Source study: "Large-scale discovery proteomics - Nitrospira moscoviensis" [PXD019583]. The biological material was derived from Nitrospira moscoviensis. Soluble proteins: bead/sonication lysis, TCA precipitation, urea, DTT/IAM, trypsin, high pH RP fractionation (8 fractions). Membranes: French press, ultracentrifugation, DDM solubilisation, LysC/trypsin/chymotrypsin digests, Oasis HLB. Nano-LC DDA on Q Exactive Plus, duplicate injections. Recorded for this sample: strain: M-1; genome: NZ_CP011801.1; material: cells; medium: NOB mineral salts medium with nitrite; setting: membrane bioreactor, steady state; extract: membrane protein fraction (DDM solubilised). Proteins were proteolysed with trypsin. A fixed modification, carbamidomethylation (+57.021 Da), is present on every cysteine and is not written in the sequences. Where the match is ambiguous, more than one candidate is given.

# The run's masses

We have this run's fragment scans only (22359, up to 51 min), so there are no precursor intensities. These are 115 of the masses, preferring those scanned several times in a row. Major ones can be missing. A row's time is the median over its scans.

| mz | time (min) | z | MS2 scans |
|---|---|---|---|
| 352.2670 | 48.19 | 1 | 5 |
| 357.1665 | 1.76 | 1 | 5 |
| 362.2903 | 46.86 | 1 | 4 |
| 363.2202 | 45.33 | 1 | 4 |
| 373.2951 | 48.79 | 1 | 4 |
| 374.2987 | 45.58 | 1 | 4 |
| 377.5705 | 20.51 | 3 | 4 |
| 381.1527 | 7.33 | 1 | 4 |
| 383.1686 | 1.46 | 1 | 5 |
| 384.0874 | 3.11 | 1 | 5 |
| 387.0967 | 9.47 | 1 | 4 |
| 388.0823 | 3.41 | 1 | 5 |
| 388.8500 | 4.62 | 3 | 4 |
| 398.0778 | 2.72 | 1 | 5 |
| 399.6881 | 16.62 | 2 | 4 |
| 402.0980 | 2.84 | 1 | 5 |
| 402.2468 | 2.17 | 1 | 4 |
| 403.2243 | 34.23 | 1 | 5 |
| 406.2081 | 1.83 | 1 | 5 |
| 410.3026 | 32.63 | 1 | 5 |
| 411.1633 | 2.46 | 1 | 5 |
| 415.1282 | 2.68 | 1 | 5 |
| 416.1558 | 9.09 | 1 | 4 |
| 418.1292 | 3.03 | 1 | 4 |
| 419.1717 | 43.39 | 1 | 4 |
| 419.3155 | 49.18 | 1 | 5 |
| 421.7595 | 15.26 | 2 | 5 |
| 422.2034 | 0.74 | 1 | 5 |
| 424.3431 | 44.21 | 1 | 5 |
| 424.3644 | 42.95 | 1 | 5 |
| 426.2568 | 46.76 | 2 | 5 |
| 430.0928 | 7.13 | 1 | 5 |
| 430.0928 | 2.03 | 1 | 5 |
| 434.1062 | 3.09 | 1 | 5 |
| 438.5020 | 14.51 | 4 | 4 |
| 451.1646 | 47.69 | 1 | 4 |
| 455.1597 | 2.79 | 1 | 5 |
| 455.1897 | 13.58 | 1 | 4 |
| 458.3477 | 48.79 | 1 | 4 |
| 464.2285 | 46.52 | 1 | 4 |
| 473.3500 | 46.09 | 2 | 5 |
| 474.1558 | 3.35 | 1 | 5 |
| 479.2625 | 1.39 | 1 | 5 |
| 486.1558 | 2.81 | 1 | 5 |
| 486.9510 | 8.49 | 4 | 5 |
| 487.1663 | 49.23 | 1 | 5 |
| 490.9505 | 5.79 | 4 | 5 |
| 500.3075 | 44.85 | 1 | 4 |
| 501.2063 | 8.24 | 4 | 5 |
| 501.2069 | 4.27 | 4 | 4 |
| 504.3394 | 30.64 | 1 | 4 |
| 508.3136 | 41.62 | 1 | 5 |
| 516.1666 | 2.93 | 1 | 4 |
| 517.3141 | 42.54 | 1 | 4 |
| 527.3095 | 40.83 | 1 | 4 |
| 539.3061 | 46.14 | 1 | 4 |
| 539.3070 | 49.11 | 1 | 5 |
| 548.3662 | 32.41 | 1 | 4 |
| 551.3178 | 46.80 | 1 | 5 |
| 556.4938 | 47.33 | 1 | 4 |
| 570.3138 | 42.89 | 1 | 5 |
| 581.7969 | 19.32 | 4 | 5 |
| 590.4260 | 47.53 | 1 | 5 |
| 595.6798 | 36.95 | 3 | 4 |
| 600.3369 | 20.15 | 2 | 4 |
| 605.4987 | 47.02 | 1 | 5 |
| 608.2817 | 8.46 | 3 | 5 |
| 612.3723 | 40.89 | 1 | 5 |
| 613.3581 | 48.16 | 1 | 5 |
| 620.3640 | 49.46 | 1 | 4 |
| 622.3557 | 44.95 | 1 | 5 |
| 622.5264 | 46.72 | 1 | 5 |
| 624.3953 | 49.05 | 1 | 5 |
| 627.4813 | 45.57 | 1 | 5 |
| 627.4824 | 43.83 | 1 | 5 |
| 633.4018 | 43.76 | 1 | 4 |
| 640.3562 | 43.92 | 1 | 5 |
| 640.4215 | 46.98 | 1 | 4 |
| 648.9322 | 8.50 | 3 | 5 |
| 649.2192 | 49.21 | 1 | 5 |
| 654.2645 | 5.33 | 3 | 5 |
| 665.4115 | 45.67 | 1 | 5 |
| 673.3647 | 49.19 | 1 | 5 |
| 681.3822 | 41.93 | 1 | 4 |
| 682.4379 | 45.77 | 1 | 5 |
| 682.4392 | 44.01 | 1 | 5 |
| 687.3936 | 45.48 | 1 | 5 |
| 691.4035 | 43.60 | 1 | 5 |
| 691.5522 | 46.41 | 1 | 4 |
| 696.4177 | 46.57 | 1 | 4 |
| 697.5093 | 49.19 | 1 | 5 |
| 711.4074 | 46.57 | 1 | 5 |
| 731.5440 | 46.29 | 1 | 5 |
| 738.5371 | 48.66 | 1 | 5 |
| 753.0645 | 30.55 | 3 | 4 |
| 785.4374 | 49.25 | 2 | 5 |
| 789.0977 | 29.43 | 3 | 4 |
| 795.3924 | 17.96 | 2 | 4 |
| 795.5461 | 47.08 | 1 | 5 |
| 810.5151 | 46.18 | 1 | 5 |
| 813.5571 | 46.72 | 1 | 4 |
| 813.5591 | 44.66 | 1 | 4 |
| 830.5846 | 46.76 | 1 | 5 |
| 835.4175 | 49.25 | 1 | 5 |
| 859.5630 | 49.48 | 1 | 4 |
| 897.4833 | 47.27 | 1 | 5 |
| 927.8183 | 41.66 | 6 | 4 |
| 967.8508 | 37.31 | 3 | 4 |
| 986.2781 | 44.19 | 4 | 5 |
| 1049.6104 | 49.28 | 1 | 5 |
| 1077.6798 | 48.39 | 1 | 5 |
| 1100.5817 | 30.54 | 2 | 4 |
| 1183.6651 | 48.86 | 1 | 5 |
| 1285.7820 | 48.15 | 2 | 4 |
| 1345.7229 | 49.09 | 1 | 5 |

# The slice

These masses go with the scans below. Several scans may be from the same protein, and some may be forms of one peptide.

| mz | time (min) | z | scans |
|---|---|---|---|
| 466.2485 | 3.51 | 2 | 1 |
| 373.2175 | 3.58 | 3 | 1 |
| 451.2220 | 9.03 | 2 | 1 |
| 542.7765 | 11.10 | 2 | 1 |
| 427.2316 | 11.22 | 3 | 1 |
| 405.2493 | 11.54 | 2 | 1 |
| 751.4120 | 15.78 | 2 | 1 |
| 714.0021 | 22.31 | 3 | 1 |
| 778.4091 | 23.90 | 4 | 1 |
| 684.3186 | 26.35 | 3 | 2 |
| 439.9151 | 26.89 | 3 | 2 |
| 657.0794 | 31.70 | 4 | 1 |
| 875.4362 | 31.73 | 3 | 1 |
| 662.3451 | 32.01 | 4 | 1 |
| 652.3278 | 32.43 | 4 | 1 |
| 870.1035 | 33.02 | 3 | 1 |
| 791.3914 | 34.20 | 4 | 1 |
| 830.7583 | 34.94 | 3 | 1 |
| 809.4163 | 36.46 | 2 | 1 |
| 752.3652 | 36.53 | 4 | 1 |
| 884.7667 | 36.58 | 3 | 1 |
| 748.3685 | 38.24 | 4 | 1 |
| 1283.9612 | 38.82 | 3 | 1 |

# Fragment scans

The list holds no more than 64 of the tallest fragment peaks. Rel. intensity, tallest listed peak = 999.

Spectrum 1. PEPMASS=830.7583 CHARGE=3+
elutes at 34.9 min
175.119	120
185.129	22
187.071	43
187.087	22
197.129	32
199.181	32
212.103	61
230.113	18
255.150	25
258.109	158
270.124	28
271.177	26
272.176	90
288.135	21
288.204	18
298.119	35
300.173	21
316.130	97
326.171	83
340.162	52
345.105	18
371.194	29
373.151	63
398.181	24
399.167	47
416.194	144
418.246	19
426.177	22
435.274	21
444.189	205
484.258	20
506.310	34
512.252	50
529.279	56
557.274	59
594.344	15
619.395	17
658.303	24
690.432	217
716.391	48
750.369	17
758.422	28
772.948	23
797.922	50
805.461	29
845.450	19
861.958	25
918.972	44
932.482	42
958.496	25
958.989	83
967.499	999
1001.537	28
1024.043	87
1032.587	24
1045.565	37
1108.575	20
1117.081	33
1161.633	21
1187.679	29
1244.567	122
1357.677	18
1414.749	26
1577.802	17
Peptide: AGEWIPNQYGGRENLDAIAFLR
Assignment confidence: 99%
From: 1,4-alpha-glucan branching enzyme GlgB (glgB, A0A0K2GH17)
Assignments: 175.119 -> y1, 288.204 -> y2, 435.274 -> y3, 506.310 -> y4, 619.395 -> y5, 690.432 -> y6, 805.461 -> y7, 1032.587 -> y9, 1161.633 -> y10, 716.391 -> y13++, 797.922 -> y14++, 861.958 -> y15++, 918.972 -> y16++, 967.499 -> y17++, 1024.043 -> y18++, 1117.081 -> y19++, 258.109 -> b3, 444.189 -> b4, 557.274 -> b5, 271.177 -> y2-NH3, 418.246 -> y3-NH3, 1414.749 -> y13-NH3, 1577.802 -> y14-NH3, 958.496 -> y17-H2O++, 958.989 -> y17-NH3++, 1108.575 -> y19-NH3++, 426.177 -> b4-H2O, 230.113 -> a3, 416.194 -> a4, 529.279 -> a5, 185.129 -> int(AI), 187.071 -> int(GE), 212.103 -> int(PN), 272.176 -> int(WI-CO), 288.135 -> int(EW-CO), 298.119 -> int(EW-H2O), 300.173 -> int(WI), 316.130 -> int(EW), 340.162 -> int(PNQ), 371.194 -> int(DAIA), 373.151 -> int(GEW)

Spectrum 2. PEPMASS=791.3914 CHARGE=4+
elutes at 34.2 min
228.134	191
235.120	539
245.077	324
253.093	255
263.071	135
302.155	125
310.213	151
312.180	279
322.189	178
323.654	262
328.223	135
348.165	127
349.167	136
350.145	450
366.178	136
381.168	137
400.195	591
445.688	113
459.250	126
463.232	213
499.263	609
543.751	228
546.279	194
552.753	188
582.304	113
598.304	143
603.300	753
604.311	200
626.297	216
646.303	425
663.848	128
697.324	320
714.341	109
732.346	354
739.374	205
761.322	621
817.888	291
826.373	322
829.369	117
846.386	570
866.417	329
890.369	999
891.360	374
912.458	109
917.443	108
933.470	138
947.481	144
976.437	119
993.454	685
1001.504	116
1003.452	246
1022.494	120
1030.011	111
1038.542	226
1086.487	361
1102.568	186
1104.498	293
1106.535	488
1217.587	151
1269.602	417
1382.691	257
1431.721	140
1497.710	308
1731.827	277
Peptide: RGADVM[Oxidation]DEITILTPHDLYLFNEGSHFR
Assignment confidence: 99%
From: 1,4-alpha-glucan branching enzyme GlgB (glgB, A0A0K2GH17)
Assignments: 322.189 -> y2, 459.250 -> y3, 546.279 -> y4, 603.300 -> y5, 302.155 -> y5++, 732.346 -> y6, 846.386 -> y7, 993.454 -> y8, 1106.535 -> y9, 1269.602 -> y10, 1382.691 -> y11, 1497.710 -> y12, 817.888 -> y13++, 1731.827 -> y14, 866.417 -> y14++, 1030.011 -> y17++, 400.195 -> b4, 499.263 -> b5, 646.303 -> b6, 323.654 -> b6++, 761.322 -> b7, 381.168 -> b7++, 890.369 -> b8, 445.688 -> b8++, 1003.452 -> b9, 1104.498 -> b10, 552.753 -> b10++, 1217.587 -> b11, 1431.721 -> b13, 947.481 -> b17++, 714.341 -> y6-H2O, 829.369 -> y7-NH3, 976.437 -> y8-NH3, 626.297 -> y10-H2O++, 582.304 -> b6-CH4SO, 697.324 -> b7-CH4SO, 826.373 -> b8-CH4SO, 1086.487 -> b10-H2O, 543.751 -> b10-H2O++, 235.120 -> int(PH), 245.077 -> int(DE), 253.093 -> int(HD), 263.071 -> int(M[Oxidation]D), 310.213 -> int(ITI-H2O), 328.223 -> int(ITI), 350.145 -> int(PHD), 366.178 -> int(HDL), 463.232 -> int(PHDL), 739.374 -> int(PHDLYL)

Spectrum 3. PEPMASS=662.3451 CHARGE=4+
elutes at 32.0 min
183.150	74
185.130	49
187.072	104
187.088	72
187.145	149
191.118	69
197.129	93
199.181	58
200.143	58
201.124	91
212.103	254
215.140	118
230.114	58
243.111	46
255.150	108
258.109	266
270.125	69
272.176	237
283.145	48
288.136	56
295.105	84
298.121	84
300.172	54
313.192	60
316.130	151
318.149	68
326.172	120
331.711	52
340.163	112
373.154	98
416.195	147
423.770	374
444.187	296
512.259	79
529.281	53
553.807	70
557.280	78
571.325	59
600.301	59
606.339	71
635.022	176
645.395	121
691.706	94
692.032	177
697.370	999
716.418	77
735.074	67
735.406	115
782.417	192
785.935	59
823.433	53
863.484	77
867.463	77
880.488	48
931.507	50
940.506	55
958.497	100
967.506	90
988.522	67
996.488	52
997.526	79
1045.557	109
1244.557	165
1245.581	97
Compared with scan 1, this peptide measures about 156.10 Da heavier. The peaks in common include that scan's b3, b4 and b5. Moved by the same mass, divided by the ion's charge: that scan's y17++ to 1045.557 (y18++ here).
Peptide: AGEWIPNQYGGRENLDAIAFLRR
Assignment confidence: 60%
From: 1,4-alpha-glucan branching enzyme GlgB (glgB, A0A0K2GH17), if the peptide is right
Assignments: 331.711 -> y5++, 423.770 -> y7++, 1045.557 -> y18++, 697.370 -> y18+++, 735.074 -> y19+++, 258.109 -> b3, 444.187 -> b4, 557.280 -> b5, 645.395 -> y5-NH3, 785.935 -> y14-NH3++, 867.463 -> y15-NH3++, 931.507 -> y16-NH3++, 988.522 -> y17-NH3++, 230.114 -> a3, 416.195 -> a4, 529.281 -> a5, 340.163 -> int(PNQ), 373.154 -> int(GEW), 735.406 -> y19+++ isotope

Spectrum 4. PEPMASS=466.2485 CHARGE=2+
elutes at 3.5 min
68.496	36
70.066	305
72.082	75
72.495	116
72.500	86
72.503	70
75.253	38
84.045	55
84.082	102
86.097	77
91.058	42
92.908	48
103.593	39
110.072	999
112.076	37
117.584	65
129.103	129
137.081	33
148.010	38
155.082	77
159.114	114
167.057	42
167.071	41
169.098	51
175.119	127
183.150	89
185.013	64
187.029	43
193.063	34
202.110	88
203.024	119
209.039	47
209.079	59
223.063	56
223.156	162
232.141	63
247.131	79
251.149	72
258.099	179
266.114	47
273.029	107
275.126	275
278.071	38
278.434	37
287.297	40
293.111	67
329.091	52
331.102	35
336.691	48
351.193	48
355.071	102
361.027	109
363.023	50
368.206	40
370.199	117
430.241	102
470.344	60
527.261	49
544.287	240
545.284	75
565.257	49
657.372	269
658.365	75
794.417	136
Peptide: HHINPTGR
Assignment confidence: 99%
From: S-adenosylmethionine synthase (metK, A0A0K2G880)
Assignments: 175.119 -> y1, 232.141 -> y2, 430.241 -> y4, 544.287 -> y5, 657.372 -> y6, 794.417 -> y7, 275.126 -> b2, 527.261 -> y5-NH3, 370.199 -> b3-H2O, 247.131 -> a2, 223.156 -> int(HI-CO), 251.149 -> int(HI), 70.066 -> immonium P, 86.097 -> immonium L/I, 110.072 -> immonium H

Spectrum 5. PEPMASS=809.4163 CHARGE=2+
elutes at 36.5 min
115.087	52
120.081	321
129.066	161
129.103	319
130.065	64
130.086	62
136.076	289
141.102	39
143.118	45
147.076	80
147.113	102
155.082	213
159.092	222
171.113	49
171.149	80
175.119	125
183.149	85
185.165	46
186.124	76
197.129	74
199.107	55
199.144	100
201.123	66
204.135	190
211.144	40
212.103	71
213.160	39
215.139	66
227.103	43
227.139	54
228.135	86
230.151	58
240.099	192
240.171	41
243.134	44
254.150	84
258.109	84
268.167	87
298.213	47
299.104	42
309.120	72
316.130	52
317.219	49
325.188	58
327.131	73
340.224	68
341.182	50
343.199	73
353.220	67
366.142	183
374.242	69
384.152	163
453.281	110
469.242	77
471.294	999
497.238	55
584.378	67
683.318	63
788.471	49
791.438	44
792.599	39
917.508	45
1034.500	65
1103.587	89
Peptide: EQSGIWEGFIPGIGK
Assignment confidence: 99%
From: 1,4-alpha-glucan branching enzyme GlgB (glgB, A0A0K2GH17)
Assignments: 147.113 -> y1, 204.135 -> y2, 317.219 -> y3, 374.242 -> y4, 471.294 -> y5, 584.378 -> y6, 788.471 -> y8, 917.508 -> y9, 1103.587 -> y10, 258.109 -> b2, 129.103 -> y1-H2O, 130.086 -> y1-NH3, 186.124 -> y2-H2O, 240.099 -> b2-H2O, 327.131 -> b3-H2O, 384.152 -> b4-H2O, 497.238 -> b5-H2O, 683.318 -> b6-H2O, 143.118 -> int(GI-CO), 155.082 -> int(PG), 171.113 -> int(GI), 183.149 -> int(IP-CO), 211.144 -> int(IP), 228.135 -> int(GIG), 268.167 -> int(IPG), 316.130 -> int(WE), 325.188 -> int(PGIG), 120.081 -> immonium F, 159.092 -> immonium W

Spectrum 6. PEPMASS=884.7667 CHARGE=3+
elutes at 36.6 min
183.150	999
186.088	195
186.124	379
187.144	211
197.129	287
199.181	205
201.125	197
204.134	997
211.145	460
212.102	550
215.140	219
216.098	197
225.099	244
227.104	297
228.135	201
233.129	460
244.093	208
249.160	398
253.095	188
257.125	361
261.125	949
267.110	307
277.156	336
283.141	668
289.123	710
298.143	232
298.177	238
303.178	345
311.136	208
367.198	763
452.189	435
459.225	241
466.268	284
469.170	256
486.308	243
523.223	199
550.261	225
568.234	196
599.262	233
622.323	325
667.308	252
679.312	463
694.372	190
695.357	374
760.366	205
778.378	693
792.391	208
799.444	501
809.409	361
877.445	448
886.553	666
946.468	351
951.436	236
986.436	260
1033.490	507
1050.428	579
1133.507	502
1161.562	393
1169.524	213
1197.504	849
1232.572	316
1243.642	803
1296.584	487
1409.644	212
Peptide: [Formyl]-M[Oxidation]LYAFHENFVLPLSHDEVVYGK
Assignment confidence: 75%
From: 1,4-alpha-glucan branching enzyme GlgB (glgB, A0A0K2GH17), if the peptide is right
Assignments: 204.134 -> y2, 367.198 -> y3, 466.268 -> y4, 694.372 -> y6, 809.409 -> y7, 946.468 -> y8, 1033.490 -> y9, 1243.642 -> y11, 622.323 -> y11++, 289.123 -> b2, 452.189 -> b3, 523.223 -> b4, 1050.428 -> b8, 1197.504 -> b9, 599.262 -> b9++, 1296.584 -> b10, 1409.644 -> b11, 186.124 -> y2-H2O, 792.391 -> y7-NH3, 459.225 -> b4-CH4SO, 986.436 -> b8-CH4SO, 1133.507 -> b9-CH4SO, 1232.572 -> b10-CH4SO, 261.125 -> a2, 298.177 -> int(PLS), 469.170 -> int(SHDE), 550.261 -> int(PLSHD)

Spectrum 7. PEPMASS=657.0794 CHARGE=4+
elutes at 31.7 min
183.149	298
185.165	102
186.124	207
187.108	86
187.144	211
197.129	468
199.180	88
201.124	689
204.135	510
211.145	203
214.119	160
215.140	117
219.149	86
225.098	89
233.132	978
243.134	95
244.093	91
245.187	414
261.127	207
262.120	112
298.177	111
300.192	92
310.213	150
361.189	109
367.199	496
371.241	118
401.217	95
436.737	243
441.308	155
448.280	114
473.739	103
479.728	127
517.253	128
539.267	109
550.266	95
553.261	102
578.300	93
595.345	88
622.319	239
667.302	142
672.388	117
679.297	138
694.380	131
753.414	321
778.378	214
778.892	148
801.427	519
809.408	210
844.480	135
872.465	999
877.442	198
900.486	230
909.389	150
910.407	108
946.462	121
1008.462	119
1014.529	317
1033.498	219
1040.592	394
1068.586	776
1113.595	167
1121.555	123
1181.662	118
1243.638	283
Peptide: M[Oxidation]LYAFHENFVLPLSHDEVVYGK at M+1
Assignment confidence: 90%
From: 1,4-alpha-glucan branching enzyme GlgB (glgB, A0A0K2GH17)
Assignments: 204.135 -> y2, 367.199 -> y3, 694.380 -> y6, 809.408 -> y7, 946.462 -> y8, 473.739 -> y8++, 1033.498 -> y9, 517.253 -> y9++, 1243.638 -> y11, 622.319 -> y11++, 261.127 -> b2, 186.124 -> y2-H2O, 187.108 -> y2-NH3, 197.129 -> b2-CH4SO, 578.300 -> b5-CH4SO, 233.132 -> a2, 298.177 -> int(PLS), 310.213 -> int(VLP), 361.189 -> int(NFV), 550.266 -> int(PLSHD)

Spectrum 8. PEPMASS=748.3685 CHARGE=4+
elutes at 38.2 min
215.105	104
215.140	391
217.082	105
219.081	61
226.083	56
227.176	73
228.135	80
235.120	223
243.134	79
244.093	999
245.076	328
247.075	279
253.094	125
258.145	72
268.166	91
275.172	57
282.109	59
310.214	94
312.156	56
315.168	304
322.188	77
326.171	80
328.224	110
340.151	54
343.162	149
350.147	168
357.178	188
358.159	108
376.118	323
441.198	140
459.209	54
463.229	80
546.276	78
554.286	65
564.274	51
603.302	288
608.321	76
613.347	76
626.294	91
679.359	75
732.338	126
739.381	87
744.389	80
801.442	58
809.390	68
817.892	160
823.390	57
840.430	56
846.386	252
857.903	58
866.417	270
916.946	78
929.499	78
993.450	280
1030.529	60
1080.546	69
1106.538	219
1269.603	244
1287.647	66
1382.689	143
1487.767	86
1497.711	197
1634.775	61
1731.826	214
Against scan 2, this peptide measures about 172.09 Da lighter. Recurring here: that scan's y8, y9, y10, y11, y12, y13++, y14 and y14++.
Peptide: GADVMDEITILTPHDLYLFNEGSHFR
Assignment confidence: 99%
From: 1,4-alpha-glucan branching enzyme GlgB (glgB, A0A0K2GH17)
Assignments: 322.188 -> y2, 546.276 -> y4, 603.302 -> y5, 732.338 -> y6, 846.386 -> y7, 993.450 -> y8, 1106.538 -> y9, 1269.603 -> y10, 1382.689 -> y11, 1497.711 -> y12, 1634.775 -> y13, 817.892 -> y13++, 1731.826 -> y14, 866.417 -> y14++, 916.946 -> y15++, 1080.546 -> y18++, 244.093 -> b3, 343.162 -> b4, 358.159 -> y6-NH3++, 626.294 -> y10-H2O++, 857.903 -> y14-NH3++, 226.083 -> b3-H2O, 315.168 -> a4, 215.105 -> int(DV), 215.140 -> int(IT), 217.082 -> int(DE-CO), 219.081 -> int(MD-CO), 227.176 -> int(IL), 235.120 -> int(PH), 243.134 -> int(EI), 245.076 -> int(DE), 247.075 -> int(MD), 253.094 -> int(HD), 310.214 -> int(ITI-H2O), 328.224 -> int(ITI), 350.147 -> int(PHD), 376.118 -> int(MDE), 459.209 -> int(DEIT), 463.229 -> int(PHDL), 739.381 -> int(PHDLYL)

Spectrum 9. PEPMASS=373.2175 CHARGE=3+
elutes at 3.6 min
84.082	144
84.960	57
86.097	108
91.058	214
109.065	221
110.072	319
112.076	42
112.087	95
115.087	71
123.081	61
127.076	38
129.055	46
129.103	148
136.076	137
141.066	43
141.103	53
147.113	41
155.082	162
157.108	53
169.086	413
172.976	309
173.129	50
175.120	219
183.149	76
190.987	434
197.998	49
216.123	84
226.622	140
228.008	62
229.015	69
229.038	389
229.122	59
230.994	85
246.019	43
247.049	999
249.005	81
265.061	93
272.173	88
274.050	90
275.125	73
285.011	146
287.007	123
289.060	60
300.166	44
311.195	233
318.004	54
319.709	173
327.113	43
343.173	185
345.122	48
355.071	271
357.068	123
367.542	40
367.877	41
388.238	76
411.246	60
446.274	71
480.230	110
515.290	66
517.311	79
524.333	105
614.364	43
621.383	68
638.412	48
Peptide: ADRHPLRPR
Assignment confidence: 95%
From: 1,4-alpha-glucan branching enzyme GlgB (glgB, A0A0K2GH17)
Assignments: 175.120 -> y1, 272.173 -> y2, 638.412 -> y5, 319.709 -> y5++, 388.238 -> y6++, 343.173 -> b3, 480.230 -> b4, 157.108 -> y1-H2O, 411.246 -> y3-NH3, 524.333 -> y4-NH3, 621.383 -> y5-NH3, 311.195 -> y5-NH3++, 515.290 -> y8-NH3++, 367.542 -> precursor-NH3+++, 86.097 -> immonium L/I, 110.072 -> immonium H, 112.087 -> immonium R-NH3, 367.877 -> precursor-NH3+++ isotope

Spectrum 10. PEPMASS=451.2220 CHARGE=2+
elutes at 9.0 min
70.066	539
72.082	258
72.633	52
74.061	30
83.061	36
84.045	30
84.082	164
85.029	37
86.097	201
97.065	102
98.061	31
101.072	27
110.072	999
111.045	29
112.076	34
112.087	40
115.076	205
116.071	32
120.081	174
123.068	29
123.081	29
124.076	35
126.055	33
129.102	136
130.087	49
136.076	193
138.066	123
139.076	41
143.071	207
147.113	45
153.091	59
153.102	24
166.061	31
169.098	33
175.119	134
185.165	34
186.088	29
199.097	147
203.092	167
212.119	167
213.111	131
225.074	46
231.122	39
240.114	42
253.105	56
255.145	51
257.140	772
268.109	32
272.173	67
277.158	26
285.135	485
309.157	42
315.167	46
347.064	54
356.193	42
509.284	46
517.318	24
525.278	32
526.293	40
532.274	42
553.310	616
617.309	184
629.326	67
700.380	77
Peptide: HFPM[Oxidation]TPR
Assignment confidence: 90%
From: S-adenosylmethionine synthase (metK, A0A0K2G880)
Assignments: 175.119 -> y1, 272.173 -> y2, 617.309 -> y5, 309.157 -> y5++, 285.135 -> b2, 255.145 -> y2-NH3, 356.193 -> y3-NH3, 553.310 -> y5-CH4SO, 277.158 -> y5-CH4SO++, 700.380 -> y6-CH4SO, 257.140 -> a2, 70.066 -> immonium P, 74.061 -> immonium T, 110.072 -> immonium H, 112.087 -> immonium R-NH3, 120.081 -> immonium F

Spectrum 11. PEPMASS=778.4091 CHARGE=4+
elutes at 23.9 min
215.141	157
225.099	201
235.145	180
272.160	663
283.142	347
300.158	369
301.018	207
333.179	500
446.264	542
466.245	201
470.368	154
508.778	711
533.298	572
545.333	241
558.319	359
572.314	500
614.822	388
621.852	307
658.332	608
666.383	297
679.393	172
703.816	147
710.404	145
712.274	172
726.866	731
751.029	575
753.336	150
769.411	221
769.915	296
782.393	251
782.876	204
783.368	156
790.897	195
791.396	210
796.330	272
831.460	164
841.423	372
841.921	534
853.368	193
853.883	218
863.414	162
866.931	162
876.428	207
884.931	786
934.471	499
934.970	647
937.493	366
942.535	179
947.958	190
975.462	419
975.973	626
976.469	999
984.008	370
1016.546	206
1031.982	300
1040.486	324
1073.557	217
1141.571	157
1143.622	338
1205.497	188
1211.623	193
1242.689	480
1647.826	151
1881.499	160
Peptide: N[Deamidated]GKPFRIDTIVVSTQHSPDVTNREIER at M+1
Assignment confidence: 90%
From: S-adenosylmethionine synthase (metK, A0A0K2G880)
Assignments: 1016.546 -> y8, 508.778 -> y8++, 614.822 -> y10++, 658.332 -> y11++, 726.866 -> y12++, 790.897 -> y13++, 841.423 -> y14++, 884.931 -> y15++, 934.471 -> y16++, 984.008 -> y17++, 272.160 -> b7+++, 1143.622 -> b10, 572.314 -> b10++, 1242.689 -> b11, 621.852 -> b11++, 1211.623 -> y10-NH3, 782.393 -> y13-NH3++, 876.428 -> y15-NH3++, 283.142 -> b3-H2O, 791.396 -> y13++ isotope, 841.921 -> y14++ isotope, 934.970 -> y16++ isotope

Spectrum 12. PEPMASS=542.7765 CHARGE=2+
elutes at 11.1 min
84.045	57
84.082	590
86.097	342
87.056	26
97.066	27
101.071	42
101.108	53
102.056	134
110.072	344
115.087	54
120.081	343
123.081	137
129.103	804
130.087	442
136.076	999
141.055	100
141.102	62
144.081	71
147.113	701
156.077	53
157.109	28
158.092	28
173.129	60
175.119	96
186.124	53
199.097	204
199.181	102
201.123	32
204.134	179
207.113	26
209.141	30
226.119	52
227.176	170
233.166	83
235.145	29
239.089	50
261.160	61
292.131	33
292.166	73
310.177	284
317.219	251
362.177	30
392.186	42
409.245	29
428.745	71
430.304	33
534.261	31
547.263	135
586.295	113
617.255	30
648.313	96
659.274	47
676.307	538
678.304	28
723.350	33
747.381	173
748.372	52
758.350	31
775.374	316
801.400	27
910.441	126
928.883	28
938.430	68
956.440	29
Peptide: RFNEEVYK
Assignment confidence: 98%
From: 1,4-alpha-glucan branching enzyme GlgB (glgB, A0A0K2GH17)
Assignments: 147.113 -> y1, 310.177 -> y2, 409.245 -> y3, 547.263 -> b4, 676.307 -> b5, 775.374 -> b6, 938.430 -> b7, 129.103 -> y1-H2O, 130.087 -> y1-NH3, 292.166 -> y2-H2O, 910.441 -> y7-H2O, 659.274 -> b5-NH3, 758.350 -> b6-NH3, 648.313 -> a5, 747.381 -> a6, 534.261 -> precursor-NH3++, 392.186 -> int(EVY), 84.045 -> immonium E-H2O, 84.082 -> immonium K-NH3, 87.056 -> immonium N, 101.108 -> immonium K, 102.056 -> immonium E, 120.081 -> immonium F, 136.076 -> immonium Y

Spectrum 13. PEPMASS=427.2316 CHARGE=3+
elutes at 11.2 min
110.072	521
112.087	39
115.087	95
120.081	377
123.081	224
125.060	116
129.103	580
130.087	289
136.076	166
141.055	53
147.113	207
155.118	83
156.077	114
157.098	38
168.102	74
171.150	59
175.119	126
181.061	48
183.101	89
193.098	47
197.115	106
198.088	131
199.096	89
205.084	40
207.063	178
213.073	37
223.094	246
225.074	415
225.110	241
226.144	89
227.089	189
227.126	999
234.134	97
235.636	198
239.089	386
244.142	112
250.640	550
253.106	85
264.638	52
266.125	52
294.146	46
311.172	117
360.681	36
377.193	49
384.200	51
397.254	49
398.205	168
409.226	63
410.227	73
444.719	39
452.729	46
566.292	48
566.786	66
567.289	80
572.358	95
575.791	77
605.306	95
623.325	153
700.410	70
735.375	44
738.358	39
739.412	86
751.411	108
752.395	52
Peptide: SRFHGYRIDK at M+1
Assignment confidence: 45%
From: 1,4-alpha-glucan branching enzyme GlgB (glgB, A0A0K2GH17), if the peptide is right
Assignments: 147.113 -> y1, 751.411 -> y6, 244.142 -> b2, 264.638 -> b4++, 452.729 -> b7++, 566.786 -> b9++, 129.103 -> y1-H2O, 130.087 -> y1-NH3, 377.193 -> int(GYR), 110.072 -> immonium H, 112.087 -> immonium R-NH3, 120.081 -> immonium F, 136.076 -> immonium Y, 567.289 -> b9++ isotope

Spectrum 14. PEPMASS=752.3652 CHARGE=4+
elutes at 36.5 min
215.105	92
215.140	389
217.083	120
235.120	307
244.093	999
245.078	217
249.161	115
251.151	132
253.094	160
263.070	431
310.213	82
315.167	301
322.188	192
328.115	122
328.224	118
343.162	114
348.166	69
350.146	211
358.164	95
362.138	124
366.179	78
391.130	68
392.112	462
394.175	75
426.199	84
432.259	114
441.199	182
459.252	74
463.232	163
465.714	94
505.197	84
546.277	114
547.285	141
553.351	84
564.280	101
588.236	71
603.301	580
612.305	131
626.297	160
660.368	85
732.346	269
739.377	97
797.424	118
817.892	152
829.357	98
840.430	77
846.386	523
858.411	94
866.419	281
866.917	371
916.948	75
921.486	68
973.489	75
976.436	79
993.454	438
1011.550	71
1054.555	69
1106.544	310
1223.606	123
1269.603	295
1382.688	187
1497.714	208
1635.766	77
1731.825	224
Relative to scan 8, this peptide measures about 15.99 Da heavier. The peaks in common include that scan's y9, y10, y11, y12, y13++, y14, y14++ and y15++.
Peptide: GADVM[Oxidation]DEITILTPHDLYLFNEGSHFR
Assignment confidence: 99%
From: 1,4-alpha-glucan branching enzyme GlgB (glgB, A0A0K2GH17)
Assignments: 322.188 -> y2, 459.252 -> y3, 546.277 -> y4, 603.301 -> y5, 732.346 -> y6, 846.386 -> y7, 993.454 -> y8, 1106.544 -> y9, 1269.603 -> y10, 1382.688 -> y11, 1497.714 -> y12, 817.892 -> y13++, 1731.825 -> y14, 866.419 -> y14++, 916.948 -> y15++, 973.489 -> y16++, 244.093 -> b3, 343.162 -> b4, 358.164 -> y6-NH3++, 829.357 -> y7-NH3, 976.436 -> y8-NH3, 626.297 -> y10-H2O++, 426.199 -> b5-CH4SO, 315.167 -> a4, 215.105 -> int(DV), 215.140 -> int(IT), 217.083 -> int(DE-CO), 235.120 -> int(PH), 245.078 -> int(DE), 253.094 -> int(HD), 263.070 -> int(M[Oxidation]D), 310.213 -> int(ITI-H2O), 328.224 -> int(ITI), 350.146 -> int(PHD), 362.138 -> int(DVM[Oxidation]), 366.179 -> int(HDL), 392.112 -> int(M[Oxidation]DE), 463.232 -> int(PHDL), 505.197 -> int(M[Oxidation]DEI), 739.377 -> int(PHDLYL), 866.917 -> y14++ isotope

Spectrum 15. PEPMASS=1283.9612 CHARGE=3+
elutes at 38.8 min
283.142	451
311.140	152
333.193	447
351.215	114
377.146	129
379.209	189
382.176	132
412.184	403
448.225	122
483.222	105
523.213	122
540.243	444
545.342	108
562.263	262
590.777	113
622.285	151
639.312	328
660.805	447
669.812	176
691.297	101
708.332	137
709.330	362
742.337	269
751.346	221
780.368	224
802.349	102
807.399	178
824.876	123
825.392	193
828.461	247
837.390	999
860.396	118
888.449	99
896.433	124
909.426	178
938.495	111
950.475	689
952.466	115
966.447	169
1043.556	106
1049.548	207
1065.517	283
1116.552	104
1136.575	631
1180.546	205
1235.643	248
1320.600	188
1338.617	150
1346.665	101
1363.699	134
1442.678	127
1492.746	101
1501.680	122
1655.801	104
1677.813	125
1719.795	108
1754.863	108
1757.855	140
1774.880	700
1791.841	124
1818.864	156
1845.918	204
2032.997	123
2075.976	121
Peptide: LGAHPM[Oxidation]QSAGVDGTYFAVWAPNAEQVSVIGAFNDWK
Assignment confidence: 90%
From: 1,4-alpha-glucan branching enzyme GlgB (glgB, A0A0K2GH17)
Assignments: 333.193 -> y2, 562.263 -> y4, 709.330 -> y5, 780.368 -> y6, 837.390 -> y7, 950.475 -> y8, 1049.548 -> y9, 1136.575 -> y10, 1235.643 -> y11, 1363.699 -> y12, 1492.746 -> y13, 1677.813 -> y15, 1774.880 -> y16, 1845.918 -> y17, 379.209 -> b4, 909.426 -> b9, 966.447 -> b10, 1065.517 -> b11, 1180.546 -> b12, 590.777 -> b12++, 1338.617 -> b14, 669.812 -> b14++, 1501.680 -> b15, 824.876 -> b16++, 1719.795 -> b17, 860.396 -> b17++, 1818.864 -> b18, 2075.976 -> b20, 382.176 -> y6-NH3++, 1346.665 -> y12-NH3, 1757.855 -> y16-NH3, 1116.552 -> b12-CH4SO, 1320.600 -> b14-H2O, 660.805 -> b14-H2O++, 742.337 -> b15-H2O++, 1754.863 -> b18-CH4SO, 351.215 -> a4, 283.142 -> int(APN), 311.140 -> int(YF), 377.146 -> int(FND), 412.184 -> int(TYF), 483.222 -> int(TYFA), 540.243 -> int(PNAEQ), 639.312 -> int(PNAEQV)

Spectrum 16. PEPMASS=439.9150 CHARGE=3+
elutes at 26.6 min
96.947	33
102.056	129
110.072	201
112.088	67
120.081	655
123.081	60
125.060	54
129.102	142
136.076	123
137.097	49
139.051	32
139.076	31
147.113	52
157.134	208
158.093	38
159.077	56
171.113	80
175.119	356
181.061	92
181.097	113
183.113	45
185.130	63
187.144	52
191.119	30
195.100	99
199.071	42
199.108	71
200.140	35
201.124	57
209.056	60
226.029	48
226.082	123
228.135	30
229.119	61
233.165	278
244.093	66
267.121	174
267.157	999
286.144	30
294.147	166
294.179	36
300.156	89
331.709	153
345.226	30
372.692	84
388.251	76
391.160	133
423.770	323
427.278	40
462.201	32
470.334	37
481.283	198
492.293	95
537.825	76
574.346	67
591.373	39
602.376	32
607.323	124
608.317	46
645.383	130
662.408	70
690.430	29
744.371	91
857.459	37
Peptide: ENLDAIAFLRR
Assignment confidence: 99%
From: 1,4-alpha-glucan branching enzyme GlgB (glgB, A0A0K2GH17)
Assignments: 175.119 -> y1, 591.373 -> y4, 662.408 -> y5, 331.709 -> y5++, 388.251 -> y6++, 423.770 -> y7++, 481.283 -> y8++, 537.825 -> y9++, 244.093 -> b2, 158.093 -> y1-NH3, 427.278 -> y3-NH3, 574.346 -> y4-NH3, 645.383 -> y5-NH3, 226.082 -> b2-H2O, 102.056 -> a1, 300.156 -> int(LDA), 112.088 -> immonium R-NH3, 120.081 -> immonium F

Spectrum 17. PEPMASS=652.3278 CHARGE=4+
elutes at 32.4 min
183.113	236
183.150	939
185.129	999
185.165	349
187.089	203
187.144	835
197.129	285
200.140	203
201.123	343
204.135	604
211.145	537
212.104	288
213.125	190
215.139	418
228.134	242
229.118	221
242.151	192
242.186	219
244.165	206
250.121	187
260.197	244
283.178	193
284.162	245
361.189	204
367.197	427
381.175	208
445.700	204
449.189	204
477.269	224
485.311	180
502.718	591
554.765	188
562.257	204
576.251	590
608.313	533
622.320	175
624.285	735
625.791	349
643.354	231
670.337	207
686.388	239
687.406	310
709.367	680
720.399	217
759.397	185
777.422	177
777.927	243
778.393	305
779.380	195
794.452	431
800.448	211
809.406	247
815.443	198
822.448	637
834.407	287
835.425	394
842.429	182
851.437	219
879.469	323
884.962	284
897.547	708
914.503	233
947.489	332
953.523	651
Peptide: M[Oxidation]LYAFHE[Dehydrated]NFVLPLSHDEVVYGK
Assignment confidence: 30%
From: 1,4-alpha-glucan branching enzyme GlgB (glgB, A0A0K2GH17), if the peptide is right
Assignments: 204.135 -> y2, 367.197 -> y3, 809.406 -> y7, 622.320 -> y11++, 445.700 -> b7++, 502.718 -> b8++, 576.251 -> b9++, 625.791 -> b10++, 670.337 -> y12-NH3++, 197.129 -> b2-CH4SO, 624.285 -> b5-H2O, 381.175 -> b6-H2O++, 778.393 -> b13-H2O++, 361.189 -> int(NFV)

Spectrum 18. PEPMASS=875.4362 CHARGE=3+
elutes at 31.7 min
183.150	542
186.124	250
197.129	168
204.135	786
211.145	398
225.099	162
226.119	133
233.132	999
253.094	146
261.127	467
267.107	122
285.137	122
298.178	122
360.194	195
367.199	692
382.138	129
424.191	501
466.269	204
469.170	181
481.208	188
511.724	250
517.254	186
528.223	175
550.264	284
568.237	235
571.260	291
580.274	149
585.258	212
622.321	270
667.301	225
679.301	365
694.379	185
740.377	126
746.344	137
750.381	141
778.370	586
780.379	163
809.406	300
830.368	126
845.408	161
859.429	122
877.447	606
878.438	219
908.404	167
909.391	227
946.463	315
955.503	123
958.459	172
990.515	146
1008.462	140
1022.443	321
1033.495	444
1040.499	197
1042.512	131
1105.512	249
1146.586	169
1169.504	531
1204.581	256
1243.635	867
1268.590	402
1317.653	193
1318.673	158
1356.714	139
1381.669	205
Peptide: M[Oxidation]LYAFHENFVLPLSHDEVVYGK
Assignment confidence: 99%
From: 1,4-alpha-glucan branching enzyme GlgB (glgB, A0A0K2GH17)
Assignments: 204.135 -> y2, 367.199 -> y3, 466.269 -> y4, 694.379 -> y6, 809.406 -> y7, 946.463 -> y8, 1033.495 -> y9, 517.254 -> y9++, 1146.586 -> y10, 1243.635 -> y11, 622.321 -> y11++, 1356.714 -> y12, 261.127 -> b2, 424.191 -> b3, 908.404 -> b7, 1022.443 -> b8, 511.724 -> b8++, 1169.504 -> b9, 585.258 -> b9++, 1268.590 -> b10, 1381.669 -> b11, 186.124 -> y2-H2O, 197.129 -> b2-CH4SO, 360.194 -> b3-CH4SO, 1105.512 -> b9-CH4SO, 1204.581 -> b10-CH4SO, 233.132 -> a2, 183.150 -> int(LP-CO), 211.145 -> int(LP), 225.099 -> int(SH), 253.094 -> int(HD), 267.107 -> int(HE), 285.137 -> int(FH), 298.178 -> int(PLS), 382.138 -> int(HDE), 469.170 -> int(SHDE), 481.208 -> int(HDEV), 528.223 -> int(FHEN), 550.264 -> int(PLSHD)

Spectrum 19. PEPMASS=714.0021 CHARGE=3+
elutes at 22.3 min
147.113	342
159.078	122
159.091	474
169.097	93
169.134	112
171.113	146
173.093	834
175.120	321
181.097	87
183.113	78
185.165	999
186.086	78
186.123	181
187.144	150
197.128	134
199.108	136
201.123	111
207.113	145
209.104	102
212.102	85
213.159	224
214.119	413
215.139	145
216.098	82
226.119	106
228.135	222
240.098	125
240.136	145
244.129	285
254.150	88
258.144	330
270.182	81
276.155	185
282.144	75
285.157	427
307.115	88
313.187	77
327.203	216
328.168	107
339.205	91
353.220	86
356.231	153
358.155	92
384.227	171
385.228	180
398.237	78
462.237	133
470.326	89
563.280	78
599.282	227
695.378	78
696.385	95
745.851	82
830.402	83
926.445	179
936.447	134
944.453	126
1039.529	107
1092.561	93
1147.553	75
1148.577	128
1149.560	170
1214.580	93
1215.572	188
Peptide: TAAYGHFGRNEPEFTWEK
Assignment confidence: 90%
From: S-adenosylmethionine synthase (metK, A0A0K2G880)
Assignments: 147.113 -> y1, 276.155 -> y2, 462.237 -> y3, 563.280 -> y4, 282.144 -> y4++, 936.447 -> y7, 173.093 -> b2, 244.129 -> b3, 258.144 -> y2-H2O, 226.119 -> b3-H2O, 944.453 -> b9-NH3, 159.091 -> immonium W

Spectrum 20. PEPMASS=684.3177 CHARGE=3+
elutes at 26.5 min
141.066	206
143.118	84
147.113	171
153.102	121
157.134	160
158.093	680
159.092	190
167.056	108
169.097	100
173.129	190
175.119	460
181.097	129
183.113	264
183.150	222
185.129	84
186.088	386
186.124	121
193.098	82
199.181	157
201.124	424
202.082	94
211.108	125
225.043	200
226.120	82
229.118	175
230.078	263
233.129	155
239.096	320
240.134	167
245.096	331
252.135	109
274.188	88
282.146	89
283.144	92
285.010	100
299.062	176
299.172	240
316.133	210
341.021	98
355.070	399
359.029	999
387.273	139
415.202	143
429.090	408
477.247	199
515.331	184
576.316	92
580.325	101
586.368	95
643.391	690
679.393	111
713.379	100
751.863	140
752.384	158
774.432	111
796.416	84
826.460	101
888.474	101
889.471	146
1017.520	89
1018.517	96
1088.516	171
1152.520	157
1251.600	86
Peptide: NALDAPM[Oxidation]AVYEM[Oxidation]HVGSWK
Assignment confidence: 90%
From: 1,4-alpha-glucan branching enzyme GlgB (glgB, A0A0K2GH17)
Assignments: 147.113 -> y1, 477.247 -> y4, 576.316 -> y5, 713.379 -> y6, 1152.520 -> y9, 1251.600 -> y10, 186.088 -> b2, 299.172 -> b3, 796.416 -> y7-CH4SO, 1088.516 -> y9-CH4SO, 282.146 -> b3-NH3, 158.093 -> a2, 159.092 -> immonium W

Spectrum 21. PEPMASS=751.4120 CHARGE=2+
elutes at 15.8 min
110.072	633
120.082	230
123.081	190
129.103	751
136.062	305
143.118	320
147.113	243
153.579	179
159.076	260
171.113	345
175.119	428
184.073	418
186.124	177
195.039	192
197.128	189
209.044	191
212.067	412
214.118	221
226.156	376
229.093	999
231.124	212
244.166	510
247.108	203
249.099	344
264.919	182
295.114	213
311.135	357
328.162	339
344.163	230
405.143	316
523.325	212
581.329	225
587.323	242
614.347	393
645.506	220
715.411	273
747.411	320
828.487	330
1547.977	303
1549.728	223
Peptide: GIM[Oxidation]EQVIKPVM[Oxidation]PK
Assignment confidence: 99%
From: S-adenosylmethionine synthase (metK, A0A0K2G880)
Assignments: 147.113 -> y1, 244.166 -> y2, 587.323 -> y5, 715.411 -> y6, 171.113 -> b2, 129.103 -> y1-H2O, 226.156 -> y2-H2O, 523.325 -> y5-CH4SO, 143.118 -> a2

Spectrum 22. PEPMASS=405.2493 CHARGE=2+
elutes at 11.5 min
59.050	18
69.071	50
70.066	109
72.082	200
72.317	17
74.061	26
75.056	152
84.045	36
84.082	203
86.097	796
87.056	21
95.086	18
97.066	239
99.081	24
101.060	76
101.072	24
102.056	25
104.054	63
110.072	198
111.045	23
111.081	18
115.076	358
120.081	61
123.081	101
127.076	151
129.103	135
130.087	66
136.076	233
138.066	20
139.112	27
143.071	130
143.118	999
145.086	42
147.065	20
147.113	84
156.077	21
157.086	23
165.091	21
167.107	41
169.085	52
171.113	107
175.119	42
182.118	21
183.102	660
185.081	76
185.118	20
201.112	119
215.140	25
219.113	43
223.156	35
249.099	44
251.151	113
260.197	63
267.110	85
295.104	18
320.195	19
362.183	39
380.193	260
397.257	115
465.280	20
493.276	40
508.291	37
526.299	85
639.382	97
Peptide: GIIEHLK
Assignment confidence: 95%
From: S-adenosylmethionine synthase (metK, A0A0K2G880)
Assignments: 147.113 -> y1, 260.197 -> y2, 397.257 -> y3, 526.299 -> y4, 639.382 -> y5, 320.195 -> y5++, 171.113 -> b2, 129.103 -> y1-H2O, 130.087 -> y1-NH3, 508.291 -> y4-H2O, 143.118 -> a2, 362.183 -> int(IEH-H2O), 380.193 -> int(IEH), 493.276 -> int(IIEH), 84.045 -> immonium E-H2O, 84.082 -> immonium K-NH3, 86.097 -> immonium L/I, 102.056 -> immonium E, 110.072 -> immonium H

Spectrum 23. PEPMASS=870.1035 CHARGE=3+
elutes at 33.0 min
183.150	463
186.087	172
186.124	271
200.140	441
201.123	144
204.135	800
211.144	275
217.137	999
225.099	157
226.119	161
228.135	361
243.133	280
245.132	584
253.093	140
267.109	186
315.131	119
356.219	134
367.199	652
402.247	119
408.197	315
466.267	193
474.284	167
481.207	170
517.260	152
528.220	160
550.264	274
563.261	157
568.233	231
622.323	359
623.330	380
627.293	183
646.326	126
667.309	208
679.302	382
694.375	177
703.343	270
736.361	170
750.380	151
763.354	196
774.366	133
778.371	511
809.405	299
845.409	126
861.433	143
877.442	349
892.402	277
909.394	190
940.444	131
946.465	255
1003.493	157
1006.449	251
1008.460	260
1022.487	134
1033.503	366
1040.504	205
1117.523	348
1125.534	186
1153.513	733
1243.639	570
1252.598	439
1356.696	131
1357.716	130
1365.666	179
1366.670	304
Against scan 18, the neutral mass is about 16.00 Da lighter. The peaks in common include scan 18's y3, y4, y6, y7, y8, y9, y11 and y11++. Shifted by that mass: that scan's b2 to 245.132, b3 to 408.197, b7 to 892.402, b8 to 1006.449, b9 to 1153.513.
Peptide: MLYAFHENFVLPLSHDEVVYGK
Assignment confidence: 99%
From: 1,4-alpha-glucan branching enzyme GlgB (glgB, A0A0K2GH17)
Assignments: 204.135 -> y2, 367.199 -> y3, 466.267 -> y4, 694.375 -> y6, 809.405 -> y7, 946.465 -> y8, 1033.503 -> y9, 1243.639 -> y11, 622.323 -> y11++, 245.132 -> b2, 408.197 -> b3, 763.354 -> b6, 892.402 -> b7, 1006.449 -> b8, 1153.513 -> b9, 1252.598 -> b10, 1365.666 -> b11, 1022.487 -> b17++, 186.124 -> y2-H2O, 217.137 -> a2, 183.150 -> int(LP-CO), 201.123 -> int(LS), 211.144 -> int(LP), 225.099 -> int(SH), 253.093 -> int(HD), 267.109 -> int(HE), 481.207 -> int(HDEV), 528.220 -> int(FHEN), 550.264 -> int(PLSHD), 679.302 -> int(PLSHDE)

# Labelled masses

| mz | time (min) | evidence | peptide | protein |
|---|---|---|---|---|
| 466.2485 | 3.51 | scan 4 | HHINPTGR | metK |
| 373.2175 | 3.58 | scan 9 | ADRHPLRPR | glgB |
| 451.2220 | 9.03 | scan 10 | HFPM[Oxidation]TPR | metK |
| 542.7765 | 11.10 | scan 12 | RFNEEVYK | glgB |
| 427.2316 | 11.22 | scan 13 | SRFHGYRIDK at M+1 (only a guess) | glgB, if the peptide is right |
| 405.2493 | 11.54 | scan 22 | GIIEHLK | metK |
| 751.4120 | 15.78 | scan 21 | GIM[Oxidation]EQVIKPVM[Oxidation]PK | metK |
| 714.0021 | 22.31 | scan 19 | TAAYGHFGRNEPEFTWEK | metK |
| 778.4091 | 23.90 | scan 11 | N[Deamidated]GKPFRIDTIVVSTQHSPDVTNREIER at M+1 | metK |
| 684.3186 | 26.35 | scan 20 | NALDAPM[Oxidation]AVYEM[Oxidation]HVGSWK | glgB |
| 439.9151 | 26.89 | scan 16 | ENLDAIAFLRR | glgB |
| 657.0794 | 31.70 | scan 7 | M[Oxidation]LYAFHENFVLPLSHDEVVYGK at M+1 | glgB |
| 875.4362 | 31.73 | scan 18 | M[Oxidation]LYAFHENFVLPLSHDEVVYGK | glgB |
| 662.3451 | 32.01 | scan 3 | AGEWIPNQYGGRENLDAIAFLRR (uncertain) | glgB, if the peptide is right |
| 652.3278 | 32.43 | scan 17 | M[Oxidation]LYAFHE[Dehydrated]NFVLPLSHDEVVYGK (only a guess) | glgB, if the peptide is right |
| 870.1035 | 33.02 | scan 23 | MLYAFHENFVLPLSHDEVVYGK | glgB |
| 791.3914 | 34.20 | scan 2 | RGADVM[Oxidation]DEITILTPHDLYLFNEGSHFR | glgB |
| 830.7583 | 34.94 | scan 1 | AGEWIPNQYGGRENLDAIAFLR | glgB |
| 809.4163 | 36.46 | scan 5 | EQSGIWEGFIPGIGK | glgB |
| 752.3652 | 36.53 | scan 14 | GADVM[Oxidation]DEITILTPHDLYLFNEGSHFR | glgB |
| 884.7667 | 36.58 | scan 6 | [Formyl]-M[Oxidation]LYAFHENFVLPLSHDEVVYGK (uncertain) | glgB, if the peptide is right |
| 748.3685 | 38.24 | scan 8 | GADVMDEITILTPHDLYLFNEGSHFR | glgB |
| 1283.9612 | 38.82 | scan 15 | LGAHPM[Oxidation]QSAGVDGTYFAVWAPNAEQVSVIGAFNDWK | glgB |

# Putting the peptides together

- Scans 1, 2, 5, 7, 8, 9, 12, 14, 15, 16, 18, 20 and 23: 10 peptides of 1,4-alpha-glucan branching enzyme GlgB (glgB, A0A0K2GH17). These scans cover residues 6-32, 37-96, 153-170, 336-365 and 428-449 of its 645 residues. Scans 3, 6, 13 and 17 may belong here too.
- Scans 4, 10, 11, 19, 21 and 22: 6 peptides of S-adenosylmethionine synthase (metK, A0A0K2G880). These scans cover residues 171-210, 220-227, 330-343 and 352-369 of its 382 residues.